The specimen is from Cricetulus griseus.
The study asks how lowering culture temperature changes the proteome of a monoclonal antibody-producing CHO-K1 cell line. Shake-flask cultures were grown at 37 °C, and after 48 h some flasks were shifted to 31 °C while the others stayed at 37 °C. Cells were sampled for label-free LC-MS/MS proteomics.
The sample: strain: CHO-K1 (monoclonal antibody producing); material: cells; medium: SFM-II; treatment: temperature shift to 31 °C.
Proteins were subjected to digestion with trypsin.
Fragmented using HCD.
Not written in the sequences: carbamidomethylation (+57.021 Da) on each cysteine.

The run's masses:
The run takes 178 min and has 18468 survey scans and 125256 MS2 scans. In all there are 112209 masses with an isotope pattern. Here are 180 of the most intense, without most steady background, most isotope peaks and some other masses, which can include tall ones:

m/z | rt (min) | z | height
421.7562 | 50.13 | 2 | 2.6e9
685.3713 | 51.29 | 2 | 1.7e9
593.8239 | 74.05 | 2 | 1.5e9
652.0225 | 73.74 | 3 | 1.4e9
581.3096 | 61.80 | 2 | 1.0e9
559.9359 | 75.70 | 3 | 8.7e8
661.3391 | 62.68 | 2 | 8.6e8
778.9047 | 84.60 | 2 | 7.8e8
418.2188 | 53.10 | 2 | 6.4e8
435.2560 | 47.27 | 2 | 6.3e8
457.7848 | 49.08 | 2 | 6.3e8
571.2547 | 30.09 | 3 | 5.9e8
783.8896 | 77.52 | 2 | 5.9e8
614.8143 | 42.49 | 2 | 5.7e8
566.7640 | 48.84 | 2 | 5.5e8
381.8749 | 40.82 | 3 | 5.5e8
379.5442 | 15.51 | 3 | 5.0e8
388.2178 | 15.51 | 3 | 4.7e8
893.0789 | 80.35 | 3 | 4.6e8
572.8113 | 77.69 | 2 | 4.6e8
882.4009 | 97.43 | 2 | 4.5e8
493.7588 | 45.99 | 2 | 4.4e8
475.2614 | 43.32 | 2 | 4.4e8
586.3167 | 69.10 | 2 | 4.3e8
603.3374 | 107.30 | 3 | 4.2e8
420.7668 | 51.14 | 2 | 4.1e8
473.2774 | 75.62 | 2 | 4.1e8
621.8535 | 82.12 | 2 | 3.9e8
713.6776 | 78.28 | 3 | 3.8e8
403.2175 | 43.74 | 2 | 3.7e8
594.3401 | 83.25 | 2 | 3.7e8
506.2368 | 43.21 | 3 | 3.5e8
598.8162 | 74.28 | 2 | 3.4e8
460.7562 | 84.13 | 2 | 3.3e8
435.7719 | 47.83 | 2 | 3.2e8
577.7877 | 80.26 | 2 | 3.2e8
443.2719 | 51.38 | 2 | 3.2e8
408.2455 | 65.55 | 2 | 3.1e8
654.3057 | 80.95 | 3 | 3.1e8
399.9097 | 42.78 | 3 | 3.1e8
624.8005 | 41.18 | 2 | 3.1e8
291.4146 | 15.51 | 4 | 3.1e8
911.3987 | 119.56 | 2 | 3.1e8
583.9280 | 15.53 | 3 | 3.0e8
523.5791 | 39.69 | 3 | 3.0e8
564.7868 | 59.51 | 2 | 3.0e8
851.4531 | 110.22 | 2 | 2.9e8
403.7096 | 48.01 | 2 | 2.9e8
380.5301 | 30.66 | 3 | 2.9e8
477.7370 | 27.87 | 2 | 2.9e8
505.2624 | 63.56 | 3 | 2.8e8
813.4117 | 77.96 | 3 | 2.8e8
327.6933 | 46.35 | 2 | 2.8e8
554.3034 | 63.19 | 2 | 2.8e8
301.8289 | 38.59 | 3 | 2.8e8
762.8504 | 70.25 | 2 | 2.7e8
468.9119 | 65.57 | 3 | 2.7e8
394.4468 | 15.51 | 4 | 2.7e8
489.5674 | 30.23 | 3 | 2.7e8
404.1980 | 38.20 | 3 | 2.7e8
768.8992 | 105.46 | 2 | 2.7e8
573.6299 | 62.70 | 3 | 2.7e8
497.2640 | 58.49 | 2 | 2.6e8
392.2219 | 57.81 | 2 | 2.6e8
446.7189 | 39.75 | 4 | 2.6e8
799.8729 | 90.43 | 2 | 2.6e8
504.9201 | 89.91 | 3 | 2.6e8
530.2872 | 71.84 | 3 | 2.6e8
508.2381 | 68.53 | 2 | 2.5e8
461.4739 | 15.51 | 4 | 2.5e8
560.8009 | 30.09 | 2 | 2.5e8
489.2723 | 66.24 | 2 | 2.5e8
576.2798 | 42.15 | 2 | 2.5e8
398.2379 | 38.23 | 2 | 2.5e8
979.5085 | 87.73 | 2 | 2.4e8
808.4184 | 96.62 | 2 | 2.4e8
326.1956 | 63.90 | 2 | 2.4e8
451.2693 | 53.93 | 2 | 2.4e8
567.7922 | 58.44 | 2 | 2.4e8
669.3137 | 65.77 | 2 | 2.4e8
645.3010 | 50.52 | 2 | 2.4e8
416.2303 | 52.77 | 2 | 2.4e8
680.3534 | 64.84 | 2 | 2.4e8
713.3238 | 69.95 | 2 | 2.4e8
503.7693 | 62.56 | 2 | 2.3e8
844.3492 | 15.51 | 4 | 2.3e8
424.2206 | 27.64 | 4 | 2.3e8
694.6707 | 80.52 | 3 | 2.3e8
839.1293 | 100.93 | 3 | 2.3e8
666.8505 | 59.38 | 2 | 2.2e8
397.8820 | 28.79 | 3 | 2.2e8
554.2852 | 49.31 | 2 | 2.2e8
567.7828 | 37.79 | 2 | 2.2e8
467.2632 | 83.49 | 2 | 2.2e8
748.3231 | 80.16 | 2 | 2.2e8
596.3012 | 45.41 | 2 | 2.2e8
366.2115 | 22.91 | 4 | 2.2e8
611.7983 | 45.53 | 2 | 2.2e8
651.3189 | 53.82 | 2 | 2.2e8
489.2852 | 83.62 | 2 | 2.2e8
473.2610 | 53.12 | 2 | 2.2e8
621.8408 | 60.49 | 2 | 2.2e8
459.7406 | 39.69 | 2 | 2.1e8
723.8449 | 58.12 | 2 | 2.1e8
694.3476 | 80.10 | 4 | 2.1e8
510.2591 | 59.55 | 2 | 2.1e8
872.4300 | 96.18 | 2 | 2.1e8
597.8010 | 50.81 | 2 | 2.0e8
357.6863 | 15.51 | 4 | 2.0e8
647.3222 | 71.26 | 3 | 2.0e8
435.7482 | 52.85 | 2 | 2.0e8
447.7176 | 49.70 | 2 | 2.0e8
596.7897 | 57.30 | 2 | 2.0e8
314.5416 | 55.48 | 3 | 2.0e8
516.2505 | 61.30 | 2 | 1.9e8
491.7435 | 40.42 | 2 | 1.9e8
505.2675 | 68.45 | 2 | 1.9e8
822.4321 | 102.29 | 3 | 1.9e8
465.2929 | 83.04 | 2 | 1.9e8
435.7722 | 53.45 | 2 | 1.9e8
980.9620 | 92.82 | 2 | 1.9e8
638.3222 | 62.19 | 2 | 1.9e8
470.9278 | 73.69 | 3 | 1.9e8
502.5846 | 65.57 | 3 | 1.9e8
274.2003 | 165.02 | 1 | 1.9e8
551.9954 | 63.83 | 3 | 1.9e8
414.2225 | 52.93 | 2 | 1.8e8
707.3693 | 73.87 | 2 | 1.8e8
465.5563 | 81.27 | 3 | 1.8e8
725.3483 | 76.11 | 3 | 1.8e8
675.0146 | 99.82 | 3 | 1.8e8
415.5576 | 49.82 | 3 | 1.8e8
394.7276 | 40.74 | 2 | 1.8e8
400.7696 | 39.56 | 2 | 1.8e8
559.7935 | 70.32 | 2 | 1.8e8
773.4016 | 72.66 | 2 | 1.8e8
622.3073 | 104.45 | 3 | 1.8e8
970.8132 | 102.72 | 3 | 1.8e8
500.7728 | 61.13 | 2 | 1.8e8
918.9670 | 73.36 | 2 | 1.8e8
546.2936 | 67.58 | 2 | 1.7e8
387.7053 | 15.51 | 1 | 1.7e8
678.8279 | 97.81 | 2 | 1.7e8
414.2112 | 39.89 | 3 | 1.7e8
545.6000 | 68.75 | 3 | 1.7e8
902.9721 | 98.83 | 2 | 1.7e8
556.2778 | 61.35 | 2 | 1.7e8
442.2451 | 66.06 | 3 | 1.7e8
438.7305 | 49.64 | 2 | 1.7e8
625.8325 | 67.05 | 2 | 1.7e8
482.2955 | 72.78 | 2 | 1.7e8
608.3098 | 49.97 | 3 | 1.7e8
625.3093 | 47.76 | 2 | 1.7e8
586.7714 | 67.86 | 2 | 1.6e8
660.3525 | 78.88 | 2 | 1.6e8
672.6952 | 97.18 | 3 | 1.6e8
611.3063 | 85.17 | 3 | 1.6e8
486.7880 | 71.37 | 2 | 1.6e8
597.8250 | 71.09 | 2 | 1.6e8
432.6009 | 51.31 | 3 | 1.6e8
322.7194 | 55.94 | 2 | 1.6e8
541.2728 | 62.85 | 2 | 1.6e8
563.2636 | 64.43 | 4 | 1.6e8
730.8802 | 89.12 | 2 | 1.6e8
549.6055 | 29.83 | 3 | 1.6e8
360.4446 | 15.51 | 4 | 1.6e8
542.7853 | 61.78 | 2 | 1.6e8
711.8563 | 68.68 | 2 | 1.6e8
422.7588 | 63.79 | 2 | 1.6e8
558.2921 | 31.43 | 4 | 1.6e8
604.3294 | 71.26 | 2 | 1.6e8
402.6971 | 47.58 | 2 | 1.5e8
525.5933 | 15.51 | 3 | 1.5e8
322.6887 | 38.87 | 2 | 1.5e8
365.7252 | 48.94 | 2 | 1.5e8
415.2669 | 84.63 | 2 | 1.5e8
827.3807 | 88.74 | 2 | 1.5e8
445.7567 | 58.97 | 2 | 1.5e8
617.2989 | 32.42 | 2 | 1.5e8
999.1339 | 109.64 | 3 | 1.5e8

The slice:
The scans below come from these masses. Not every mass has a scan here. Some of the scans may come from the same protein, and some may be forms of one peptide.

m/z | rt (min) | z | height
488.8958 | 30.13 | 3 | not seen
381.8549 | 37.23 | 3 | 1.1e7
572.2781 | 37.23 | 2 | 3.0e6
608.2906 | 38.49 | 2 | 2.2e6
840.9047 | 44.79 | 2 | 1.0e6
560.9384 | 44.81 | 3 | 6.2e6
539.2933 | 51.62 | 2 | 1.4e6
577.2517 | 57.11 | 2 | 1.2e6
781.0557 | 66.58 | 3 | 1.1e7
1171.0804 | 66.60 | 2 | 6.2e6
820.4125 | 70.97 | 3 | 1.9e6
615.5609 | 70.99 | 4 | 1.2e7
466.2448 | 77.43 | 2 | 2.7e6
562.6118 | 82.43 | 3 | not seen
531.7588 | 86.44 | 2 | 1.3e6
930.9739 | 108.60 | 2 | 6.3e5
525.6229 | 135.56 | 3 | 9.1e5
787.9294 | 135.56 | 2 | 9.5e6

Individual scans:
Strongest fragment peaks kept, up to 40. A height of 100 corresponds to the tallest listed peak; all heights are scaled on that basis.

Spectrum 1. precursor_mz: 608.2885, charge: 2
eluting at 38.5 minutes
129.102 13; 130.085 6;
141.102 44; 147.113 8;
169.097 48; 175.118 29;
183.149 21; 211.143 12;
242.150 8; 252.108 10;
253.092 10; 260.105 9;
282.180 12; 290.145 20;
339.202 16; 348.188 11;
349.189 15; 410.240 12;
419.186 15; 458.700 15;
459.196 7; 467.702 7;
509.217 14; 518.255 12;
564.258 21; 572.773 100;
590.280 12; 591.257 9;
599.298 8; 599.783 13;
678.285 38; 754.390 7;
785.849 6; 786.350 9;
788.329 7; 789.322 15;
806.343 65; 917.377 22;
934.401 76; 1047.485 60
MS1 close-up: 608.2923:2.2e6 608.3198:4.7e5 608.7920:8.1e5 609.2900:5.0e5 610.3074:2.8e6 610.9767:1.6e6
First choice: APLQQCVEDR, 0.99
Explained peaks: 175.118 y1, 290.145 y2, 419.186 y3, 518.255 y4, 678.285 y5, 806.343 y6, 934.401 y7, 467.702 y7++, 1047.485 y8, 572.773 y9++, 169.097 b2, 282.180 b3, 410.240 b4, 788.329 y6-H2O, 789.322 y6-NH3, 917.377 y7-NH3, 458.700 y7-H2O++, 459.196 y7-NH3++, 564.258 y9-NH3++, 141.102 a2, 599.783 precursor-NH3++, 183.149 int(PL-CO), 211.143 int(PL), 242.150 int(LQ), 260.105 int(CV), 339.202 int(PLQ)

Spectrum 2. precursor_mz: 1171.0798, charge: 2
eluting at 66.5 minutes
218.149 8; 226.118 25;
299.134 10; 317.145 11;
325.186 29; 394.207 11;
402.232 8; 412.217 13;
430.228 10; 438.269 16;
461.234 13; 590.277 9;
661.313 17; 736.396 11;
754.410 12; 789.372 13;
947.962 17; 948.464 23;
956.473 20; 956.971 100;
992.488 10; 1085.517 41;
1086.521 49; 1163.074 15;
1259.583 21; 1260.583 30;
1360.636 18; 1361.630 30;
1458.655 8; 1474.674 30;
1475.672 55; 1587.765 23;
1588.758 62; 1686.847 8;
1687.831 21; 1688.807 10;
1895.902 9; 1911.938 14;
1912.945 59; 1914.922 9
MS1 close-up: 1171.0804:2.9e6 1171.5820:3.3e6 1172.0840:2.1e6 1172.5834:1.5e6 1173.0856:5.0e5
First choice: LGSTAPQVLNTSSPAQQAENEAK, 0.99
Explained peaks: 218.149 y2, 461.234 y4, 590.277 y5, 661.313 y6, 789.372 y7, 1085.517 y10, 1259.583 y12, 1360.636 y13, 1474.674 y14, 1587.765 y15, 1911.938 y18, 956.473 y18++, 430.228 b5, 754.410 b8, 947.962 y18-NH3++, 412.217 b5-H2O, 736.396 b8-H2O, 402.232 a5, 317.145 int(GSTA), 325.186 int(PQV), 438.269 int(PQVL), 948.464 y18-NH3++ iso1, 1086.521 y10 iso1, 1260.583 y12 iso1

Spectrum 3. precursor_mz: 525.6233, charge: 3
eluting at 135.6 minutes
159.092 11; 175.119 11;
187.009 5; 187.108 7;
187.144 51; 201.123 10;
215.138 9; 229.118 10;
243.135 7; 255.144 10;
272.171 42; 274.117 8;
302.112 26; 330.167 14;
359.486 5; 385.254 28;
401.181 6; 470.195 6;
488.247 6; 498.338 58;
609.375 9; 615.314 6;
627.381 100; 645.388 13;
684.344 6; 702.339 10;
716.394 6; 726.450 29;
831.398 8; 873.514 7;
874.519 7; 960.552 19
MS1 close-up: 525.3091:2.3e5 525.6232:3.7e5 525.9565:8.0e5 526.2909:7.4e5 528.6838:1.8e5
First choice: TIDWVSFVEIIPR, 0.99
Explained peaks: 175.119 y1, 272.171 y2, 385.254 y3, 498.338 y4, 627.381 y5, 726.450 y6, 873.514 y7, 960.552 y8, 215.138 b2, 330.167 b3, 615.314 b5, 702.339 b6, 255.144 y2-NH3, 609.375 y5-H2O, 684.344 b6-H2O, 831.398 b7-H2O, 187.144 a2, 187.108 int(VS), 201.123 int(ID-CO), 229.118 int(ID), 243.135 int(EI), 274.117 int(DW-CO), 302.112 int(DW), 401.181 int(DWV), 159.092 imm(W), 874.519 y7 iso1

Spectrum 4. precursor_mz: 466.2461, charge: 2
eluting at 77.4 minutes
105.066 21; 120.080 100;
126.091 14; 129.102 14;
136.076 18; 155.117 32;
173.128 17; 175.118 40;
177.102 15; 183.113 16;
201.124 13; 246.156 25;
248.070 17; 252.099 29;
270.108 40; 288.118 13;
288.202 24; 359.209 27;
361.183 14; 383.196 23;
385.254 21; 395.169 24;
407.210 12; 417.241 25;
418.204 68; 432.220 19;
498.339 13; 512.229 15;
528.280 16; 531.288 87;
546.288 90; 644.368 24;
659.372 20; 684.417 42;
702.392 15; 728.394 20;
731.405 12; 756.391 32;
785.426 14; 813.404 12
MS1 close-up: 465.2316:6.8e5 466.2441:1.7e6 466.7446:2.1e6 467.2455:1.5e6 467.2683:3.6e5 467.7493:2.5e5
First choice: [+42.0106]-ASSLLGGER, 0.99
Explained peaks: 175.118 y1, 361.183 y3, 418.204 y4, 531.288 y5, 644.368 y6, 731.405 y7, 288.118 b3, 270.108 b3-H2O, 383.196 b4-H2O

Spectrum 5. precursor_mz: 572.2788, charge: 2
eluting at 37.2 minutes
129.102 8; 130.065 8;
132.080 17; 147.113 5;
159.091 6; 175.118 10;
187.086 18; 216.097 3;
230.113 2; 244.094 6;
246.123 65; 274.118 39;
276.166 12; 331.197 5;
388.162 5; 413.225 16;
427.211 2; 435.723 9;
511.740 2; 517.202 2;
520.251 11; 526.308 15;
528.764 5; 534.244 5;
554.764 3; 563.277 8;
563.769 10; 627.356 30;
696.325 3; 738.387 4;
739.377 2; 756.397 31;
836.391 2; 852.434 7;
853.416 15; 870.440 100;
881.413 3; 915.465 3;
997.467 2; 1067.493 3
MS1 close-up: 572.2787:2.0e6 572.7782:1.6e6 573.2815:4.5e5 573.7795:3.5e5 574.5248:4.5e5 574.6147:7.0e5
First choice: SWNETLHTR, 0.99
Explained peaks: 175.118 y1, 276.166 y2, 413.225 y3, 526.308 y4, 627.356 y5, 756.397 y6, 870.440 y7, 435.723 y7++, 528.764 y8++, 274.118 b2, 388.162 b3, 517.202 b4, 738.387 y6-H2O, 739.377 y6-NH3, 852.434 y7-H2O, 853.416 y7-NH3, 427.211 y7-NH3++, 520.251 y8-NH3++, 246.123 a2, 563.277 precursor-H2O++, 563.769 precursor-NH3++, 216.097 int(NE-CO), 244.094 int(NE), 159.091 imm(W)

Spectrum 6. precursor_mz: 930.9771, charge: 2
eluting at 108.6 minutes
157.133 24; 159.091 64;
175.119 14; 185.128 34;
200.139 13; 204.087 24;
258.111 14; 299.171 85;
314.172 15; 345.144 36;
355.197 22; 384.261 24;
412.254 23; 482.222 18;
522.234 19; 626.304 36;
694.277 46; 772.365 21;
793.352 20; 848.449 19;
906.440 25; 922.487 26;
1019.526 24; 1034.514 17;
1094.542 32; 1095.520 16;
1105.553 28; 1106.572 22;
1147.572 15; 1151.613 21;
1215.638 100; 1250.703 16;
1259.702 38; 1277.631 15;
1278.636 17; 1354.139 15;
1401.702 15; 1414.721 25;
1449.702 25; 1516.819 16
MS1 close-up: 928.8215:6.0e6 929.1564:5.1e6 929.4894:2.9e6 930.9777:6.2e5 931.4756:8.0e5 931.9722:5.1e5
First choice: LANLPEKPPAIDWAYY, 0.85
Explained peaks: 345.144 y2, 1095.520 y9, 1449.702 y12, 185.128 b2, 299.171 b3, 412.254 b4, 1259.702 b12, 1516.819 b14, 157.133 a2, 384.261 a4, 355.197 int(PEK), 159.091 imm(W)

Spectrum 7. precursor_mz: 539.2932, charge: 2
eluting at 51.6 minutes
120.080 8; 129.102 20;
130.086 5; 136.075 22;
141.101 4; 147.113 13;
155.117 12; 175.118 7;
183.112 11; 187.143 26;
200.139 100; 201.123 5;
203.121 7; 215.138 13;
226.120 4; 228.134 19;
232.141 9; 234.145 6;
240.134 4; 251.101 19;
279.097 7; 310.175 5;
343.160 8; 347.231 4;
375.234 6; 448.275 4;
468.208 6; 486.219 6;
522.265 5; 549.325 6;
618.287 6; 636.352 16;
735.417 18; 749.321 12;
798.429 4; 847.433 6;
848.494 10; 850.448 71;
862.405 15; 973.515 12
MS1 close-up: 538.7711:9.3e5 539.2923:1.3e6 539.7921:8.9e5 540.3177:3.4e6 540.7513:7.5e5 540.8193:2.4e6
First choice: NIDVSTTISK, 0.99
Explained peaks: 147.113 y1, 234.145 y2, 347.231 y3, 448.275 y4, 549.325 y5, 636.352 y6, 735.417 y7, 850.448 y8, 228.134 b2, 343.160 b3, 129.102 y1-H2O, 130.086 y1-NH3, 200.139 a2, 183.112 int(IS-H2O), 187.143 int(TI-CO), 201.123 int(IS), 215.138 int(TI)

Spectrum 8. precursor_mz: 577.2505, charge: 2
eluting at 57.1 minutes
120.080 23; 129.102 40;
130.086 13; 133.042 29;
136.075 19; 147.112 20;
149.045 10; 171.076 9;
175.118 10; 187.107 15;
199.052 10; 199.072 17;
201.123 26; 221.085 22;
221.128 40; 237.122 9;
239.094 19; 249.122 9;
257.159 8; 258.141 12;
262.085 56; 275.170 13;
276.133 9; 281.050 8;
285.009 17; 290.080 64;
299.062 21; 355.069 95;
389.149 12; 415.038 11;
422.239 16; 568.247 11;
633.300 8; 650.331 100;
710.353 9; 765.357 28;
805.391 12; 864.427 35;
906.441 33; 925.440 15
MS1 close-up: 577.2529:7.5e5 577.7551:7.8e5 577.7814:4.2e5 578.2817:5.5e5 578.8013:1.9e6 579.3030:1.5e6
First choice: CEVDPMFQK, 0.99
Explained peaks: 147.112 y1, 275.170 y2, 422.239 y3, 650.331 y5, 765.357 y6, 864.427 y7, 290.080 b2, 389.149 b3, 129.102 y1-H2O, 130.086 y1-NH3, 257.159 y2-H2O, 258.141 y2-NH3, 633.300 y5-NH3, 133.042 a1, 262.085 a2, 568.247 precursor-H2O++, 276.133 int(FQ), 120.080 imm(F)

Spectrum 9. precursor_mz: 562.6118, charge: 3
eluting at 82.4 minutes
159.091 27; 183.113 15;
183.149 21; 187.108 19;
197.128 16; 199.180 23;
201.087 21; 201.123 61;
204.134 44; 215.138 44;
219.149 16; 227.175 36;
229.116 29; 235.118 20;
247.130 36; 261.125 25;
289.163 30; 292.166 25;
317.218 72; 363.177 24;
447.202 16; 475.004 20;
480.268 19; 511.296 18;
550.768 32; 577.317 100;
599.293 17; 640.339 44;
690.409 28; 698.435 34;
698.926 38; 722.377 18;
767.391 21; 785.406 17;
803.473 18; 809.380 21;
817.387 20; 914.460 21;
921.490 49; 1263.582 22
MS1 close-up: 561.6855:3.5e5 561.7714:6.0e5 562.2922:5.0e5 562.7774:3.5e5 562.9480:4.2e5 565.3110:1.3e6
First choice: KYPYWPHQPIEDL, 0.90
Explained peaks: 247.130 y2, 292.166 b2, 550.768 b8++, 599.293 b9++, 229.116 y2-H2O, 159.091 imm(W)

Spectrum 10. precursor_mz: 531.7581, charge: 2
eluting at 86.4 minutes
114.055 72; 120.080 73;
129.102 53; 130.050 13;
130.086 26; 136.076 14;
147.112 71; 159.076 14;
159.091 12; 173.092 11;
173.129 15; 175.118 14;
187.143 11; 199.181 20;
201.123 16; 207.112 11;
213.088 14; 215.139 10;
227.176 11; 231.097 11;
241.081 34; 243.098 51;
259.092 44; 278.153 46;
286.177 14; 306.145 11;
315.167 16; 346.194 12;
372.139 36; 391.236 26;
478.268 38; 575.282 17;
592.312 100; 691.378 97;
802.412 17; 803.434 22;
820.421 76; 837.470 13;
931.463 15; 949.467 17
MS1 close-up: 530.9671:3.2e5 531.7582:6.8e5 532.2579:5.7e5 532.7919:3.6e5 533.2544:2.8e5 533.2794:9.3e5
First choice: [+42.0106]-AEEVNSLMK, 0.99
Explained peaks: 147.112 y1, 278.153 y2, 391.236 y3, 478.268 y4, 592.312 y5, 691.378 y6, 346.194 y6++, 820.421 y7, 949.467 y8, 114.055 b1, 243.098 b2, 372.139 b3, 129.102 y1-H2O, 130.086 y1-NH3, 575.282 y5-NH3, 802.412 y7-H2O, 173.129 int(SL-CO), 201.123 int(SL), 231.097 int(EE-CO), 241.081 int(EE-H2O), 259.092 int(EE), 315.167 int(NSL)

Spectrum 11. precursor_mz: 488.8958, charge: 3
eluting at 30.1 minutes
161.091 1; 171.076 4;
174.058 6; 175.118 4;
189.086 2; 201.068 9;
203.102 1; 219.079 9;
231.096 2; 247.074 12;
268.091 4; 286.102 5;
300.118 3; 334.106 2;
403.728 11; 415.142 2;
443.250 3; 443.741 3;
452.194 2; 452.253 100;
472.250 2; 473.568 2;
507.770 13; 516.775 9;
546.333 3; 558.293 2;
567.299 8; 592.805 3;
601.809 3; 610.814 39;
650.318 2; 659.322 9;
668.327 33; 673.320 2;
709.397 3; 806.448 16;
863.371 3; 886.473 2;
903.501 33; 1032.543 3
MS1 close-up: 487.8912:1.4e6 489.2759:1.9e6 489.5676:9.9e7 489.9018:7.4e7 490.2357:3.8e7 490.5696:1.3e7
First choice: EDSTEAVECLRR, 0.99
Explained peaks: 175.118 y1, 903.501 y7, 452.253 y7++, 1032.543 y8, 516.775 y8++, 567.299 y9++, 610.814 y10++, 668.327 y11++, 886.473 y7-NH3, 443.250 y7-H2O++, 443.741 y7-NH3++, 507.770 y8-H2O++, 558.293 y9-H2O++, 601.809 y10-H2O++, 659.322 y11-H2O++

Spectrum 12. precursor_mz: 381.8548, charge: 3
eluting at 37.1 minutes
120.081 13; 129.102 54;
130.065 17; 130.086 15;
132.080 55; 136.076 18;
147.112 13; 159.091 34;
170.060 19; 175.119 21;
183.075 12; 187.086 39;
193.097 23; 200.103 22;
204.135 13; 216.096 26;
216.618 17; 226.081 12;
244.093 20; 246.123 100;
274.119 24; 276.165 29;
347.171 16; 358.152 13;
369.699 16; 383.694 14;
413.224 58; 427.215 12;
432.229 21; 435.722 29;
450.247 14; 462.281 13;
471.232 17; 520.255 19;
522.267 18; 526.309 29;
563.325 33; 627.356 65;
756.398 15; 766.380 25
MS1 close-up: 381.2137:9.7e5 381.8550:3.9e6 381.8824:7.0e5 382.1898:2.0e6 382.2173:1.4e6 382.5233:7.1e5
The same neutral mass as scan 5, in a different charge state and at about the same time. Shared peaks include that scan's b2, y1, y2, y3, y4, y5, y6 and y7++.
First choice: SWNETLHTR, 0.99
Explained peaks: 175.119 y1, 276.165 y2, 413.224 y3, 526.309 y4, 627.356 y5, 756.398 y6, 435.722 y7++, 274.119 b2, 369.699 y6-H2O++, 427.215 y7-NH3++, 520.255 y8-NH3++, 246.123 a2, 216.096 int(NE-CO), 226.081 int(NE-H2O), 244.093 int(NE), 159.091 imm(W)

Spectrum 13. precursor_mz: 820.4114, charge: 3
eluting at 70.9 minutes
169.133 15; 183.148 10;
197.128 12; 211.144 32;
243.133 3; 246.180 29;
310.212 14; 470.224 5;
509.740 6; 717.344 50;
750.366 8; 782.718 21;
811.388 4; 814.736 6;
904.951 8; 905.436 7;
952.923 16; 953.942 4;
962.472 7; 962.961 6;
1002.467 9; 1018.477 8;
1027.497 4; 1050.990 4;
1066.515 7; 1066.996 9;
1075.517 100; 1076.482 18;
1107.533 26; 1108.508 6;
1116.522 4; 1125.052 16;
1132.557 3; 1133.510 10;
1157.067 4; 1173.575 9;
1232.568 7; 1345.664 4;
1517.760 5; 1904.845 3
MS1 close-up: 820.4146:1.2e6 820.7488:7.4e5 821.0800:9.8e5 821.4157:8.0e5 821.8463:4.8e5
First choice: IPVPEDKYTALVDNEEREDVK, 0.99
Explained peaks: 246.180 y2, 1018.477 y8, 509.740 y8++, 1133.510 y9, 1232.568 y10, 1345.664 y11, 1517.760 y13, 904.951 y15++, 962.472 y16++, 1075.517 y18++, 717.344 y18+++, 1125.052 y19++, 1173.575 y20++, 782.718 y20+++, 211.144 b2, 310.212 b3, 1107.533 b19++, 1157.067 b20++, 750.366 y13-H2O++, 953.942 y16-NH3++, 1066.515 y18-H2O++, 1066.996 y18-NH3++, 1116.522 y19-NH3++, 183.148 a2, 814.736 precursor-NH3+++, 169.133 int(PV-CO), 197.128 int(PV), 470.224 int(PEDK)

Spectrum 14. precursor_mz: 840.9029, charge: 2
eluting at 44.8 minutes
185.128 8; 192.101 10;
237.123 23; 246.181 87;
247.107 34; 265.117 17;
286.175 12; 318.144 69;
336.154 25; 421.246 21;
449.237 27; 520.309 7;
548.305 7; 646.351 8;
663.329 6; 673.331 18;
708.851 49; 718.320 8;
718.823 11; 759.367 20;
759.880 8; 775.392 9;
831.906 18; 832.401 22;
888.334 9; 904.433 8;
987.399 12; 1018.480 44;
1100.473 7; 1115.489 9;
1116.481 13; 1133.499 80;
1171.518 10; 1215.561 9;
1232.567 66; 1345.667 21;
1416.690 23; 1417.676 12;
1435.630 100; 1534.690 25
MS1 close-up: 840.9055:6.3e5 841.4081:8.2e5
Compared with scan 13, this peptide measures about 778.42 Da lighter. The peaks in common include that scan's y2, y8, y9, y10 and y11. Moved by the same mass, divided by the ion's charge: scan 13's b19++ to 718.320 (b12++ here).
First choice: YTALVDNEEREDVK, 0.99
Explained peaks: 246.181 y2, 646.351 y5, 775.392 y6, 904.433 y7, 1018.480 y8, 1133.499 y9, 1232.567 y10, 1345.667 y11, 673.331 y11++, 1416.690 y12, 708.851 y12++, 759.367 y13++, 265.117 b2, 336.154 b3, 449.237 b4, 548.305 b5, 663.329 b6, 1435.630 b12, 718.320 b12++, 1534.690 b13, 1115.489 y9-H2O, 1116.481 y9-NH3, 1215.561 y10-NH3, 247.107 b2-H2O, 318.144 b3-H2O, 237.123 a2, 421.246 a4, 520.309 a5, 831.906 precursor-H2O++, 832.401 precursor-NH3++, 185.128 int(AL), 286.175 int(TAL), 718.823 b12++ iso1

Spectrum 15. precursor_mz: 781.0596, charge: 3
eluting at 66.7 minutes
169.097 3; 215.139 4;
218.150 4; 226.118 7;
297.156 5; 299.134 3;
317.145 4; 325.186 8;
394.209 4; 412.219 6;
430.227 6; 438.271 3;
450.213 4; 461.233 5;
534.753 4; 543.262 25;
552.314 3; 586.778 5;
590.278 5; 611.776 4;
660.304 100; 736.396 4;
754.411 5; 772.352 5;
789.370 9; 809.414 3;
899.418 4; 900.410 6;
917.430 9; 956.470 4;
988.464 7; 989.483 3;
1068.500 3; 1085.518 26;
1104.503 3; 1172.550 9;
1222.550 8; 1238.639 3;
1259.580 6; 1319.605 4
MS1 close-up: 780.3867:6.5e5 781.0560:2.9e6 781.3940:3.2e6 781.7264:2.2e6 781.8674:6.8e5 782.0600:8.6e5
Same neutral mass as scan 2, in a different charge state and at about the same time. The peaks in common include that scan's b8, y2, y4, y5, y7, y10, y12 and y18++.
First choice: LGSTAPQVLNTSSPAQQAENEAK, 0.99
Explained peaks: 218.150 y2, 461.233 y4, 590.278 y5, 789.370 y7, 917.430 y8, 988.464 y9, 1085.518 y10, 543.262 y10++, 1172.550 y11, 586.778 y11++, 1259.580 y12, 956.470 y18++, 430.227 b5, 754.411 b8, 899.418 y8-H2O, 900.410 y8-NH3, 450.213 y8-H2O++, 1068.500 y10-NH3, 534.753 y10-NH3++, 412.219 b5-H2O, 736.396 b8-H2O, 1238.639 b13-H2O, 169.097 int(AP), 226.118 int(PQ), 297.156 int(APQ), 317.145 int(GSTA), 325.186 int(PQV), 438.271 int(PQVL), 552.314 int(PQVLN)

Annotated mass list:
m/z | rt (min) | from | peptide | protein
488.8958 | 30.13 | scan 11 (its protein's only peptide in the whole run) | EDSTEAVECLRR | Nlgn2 (rests on one peptide)
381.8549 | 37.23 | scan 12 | SWNETLHTR | Atp5pd
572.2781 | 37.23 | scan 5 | SWNETLHTR | Atp5pd
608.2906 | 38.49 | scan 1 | APLQQCVEDR | Ncaph
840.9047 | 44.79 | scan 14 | YTALVDNEEREDVK | Atp5pd
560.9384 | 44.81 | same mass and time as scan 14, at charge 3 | YTALVDNEEREDVK | Atp5pd
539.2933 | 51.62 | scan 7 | NIDVSTTISK | Ncaph
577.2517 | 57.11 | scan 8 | CEVDPMFQK | Ncaph
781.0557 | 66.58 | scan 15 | LGSTAPQVLNTSSPAQQAENEAK | Nsfl1c
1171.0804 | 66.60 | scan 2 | LGSTAPQVLNTSSPAQQAENEAK | Nsfl1c
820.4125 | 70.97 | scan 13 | IPVPEDKYTALVDNEEREDVK | Atp5pd
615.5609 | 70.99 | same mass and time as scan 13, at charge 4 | IPVPEDKYTALVDNEEREDVK | Atp5pd
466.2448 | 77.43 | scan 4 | [+42.0106]-ASSLLGGER | Tmem199
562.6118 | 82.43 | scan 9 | KYPYWPHQPIEDL | Atp5pd
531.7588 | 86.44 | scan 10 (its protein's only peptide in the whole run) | [+42.0106]-AEEVNSLMK | Nt5c3b (rests on one peptide)
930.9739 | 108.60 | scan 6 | LANLPEKPPAIDWAYY | Atp5pd
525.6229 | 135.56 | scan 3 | TIDWVSFVEIIPR | Atp5pd
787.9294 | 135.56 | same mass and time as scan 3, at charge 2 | TIDWVSFVEIIPR | Atp5pd

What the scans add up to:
- Scans 1, 7 and 8: 3 peptides of Condensin complex subunit 2 (Ncaph, A0A9J7JTW2). These scans cover residues 86-95, 233-241 and 298-307 of its 734 residues.
- Scans 3, 5, 6, 9, 12, 13 and 14: 6 peptides of ATP synthase peripheral stalk subunit d, mitochondrial (Atp5pd, G3GTF9). These scans cover residues 10-22, 33-57, 79-99 and 149-161 of its 161 residues.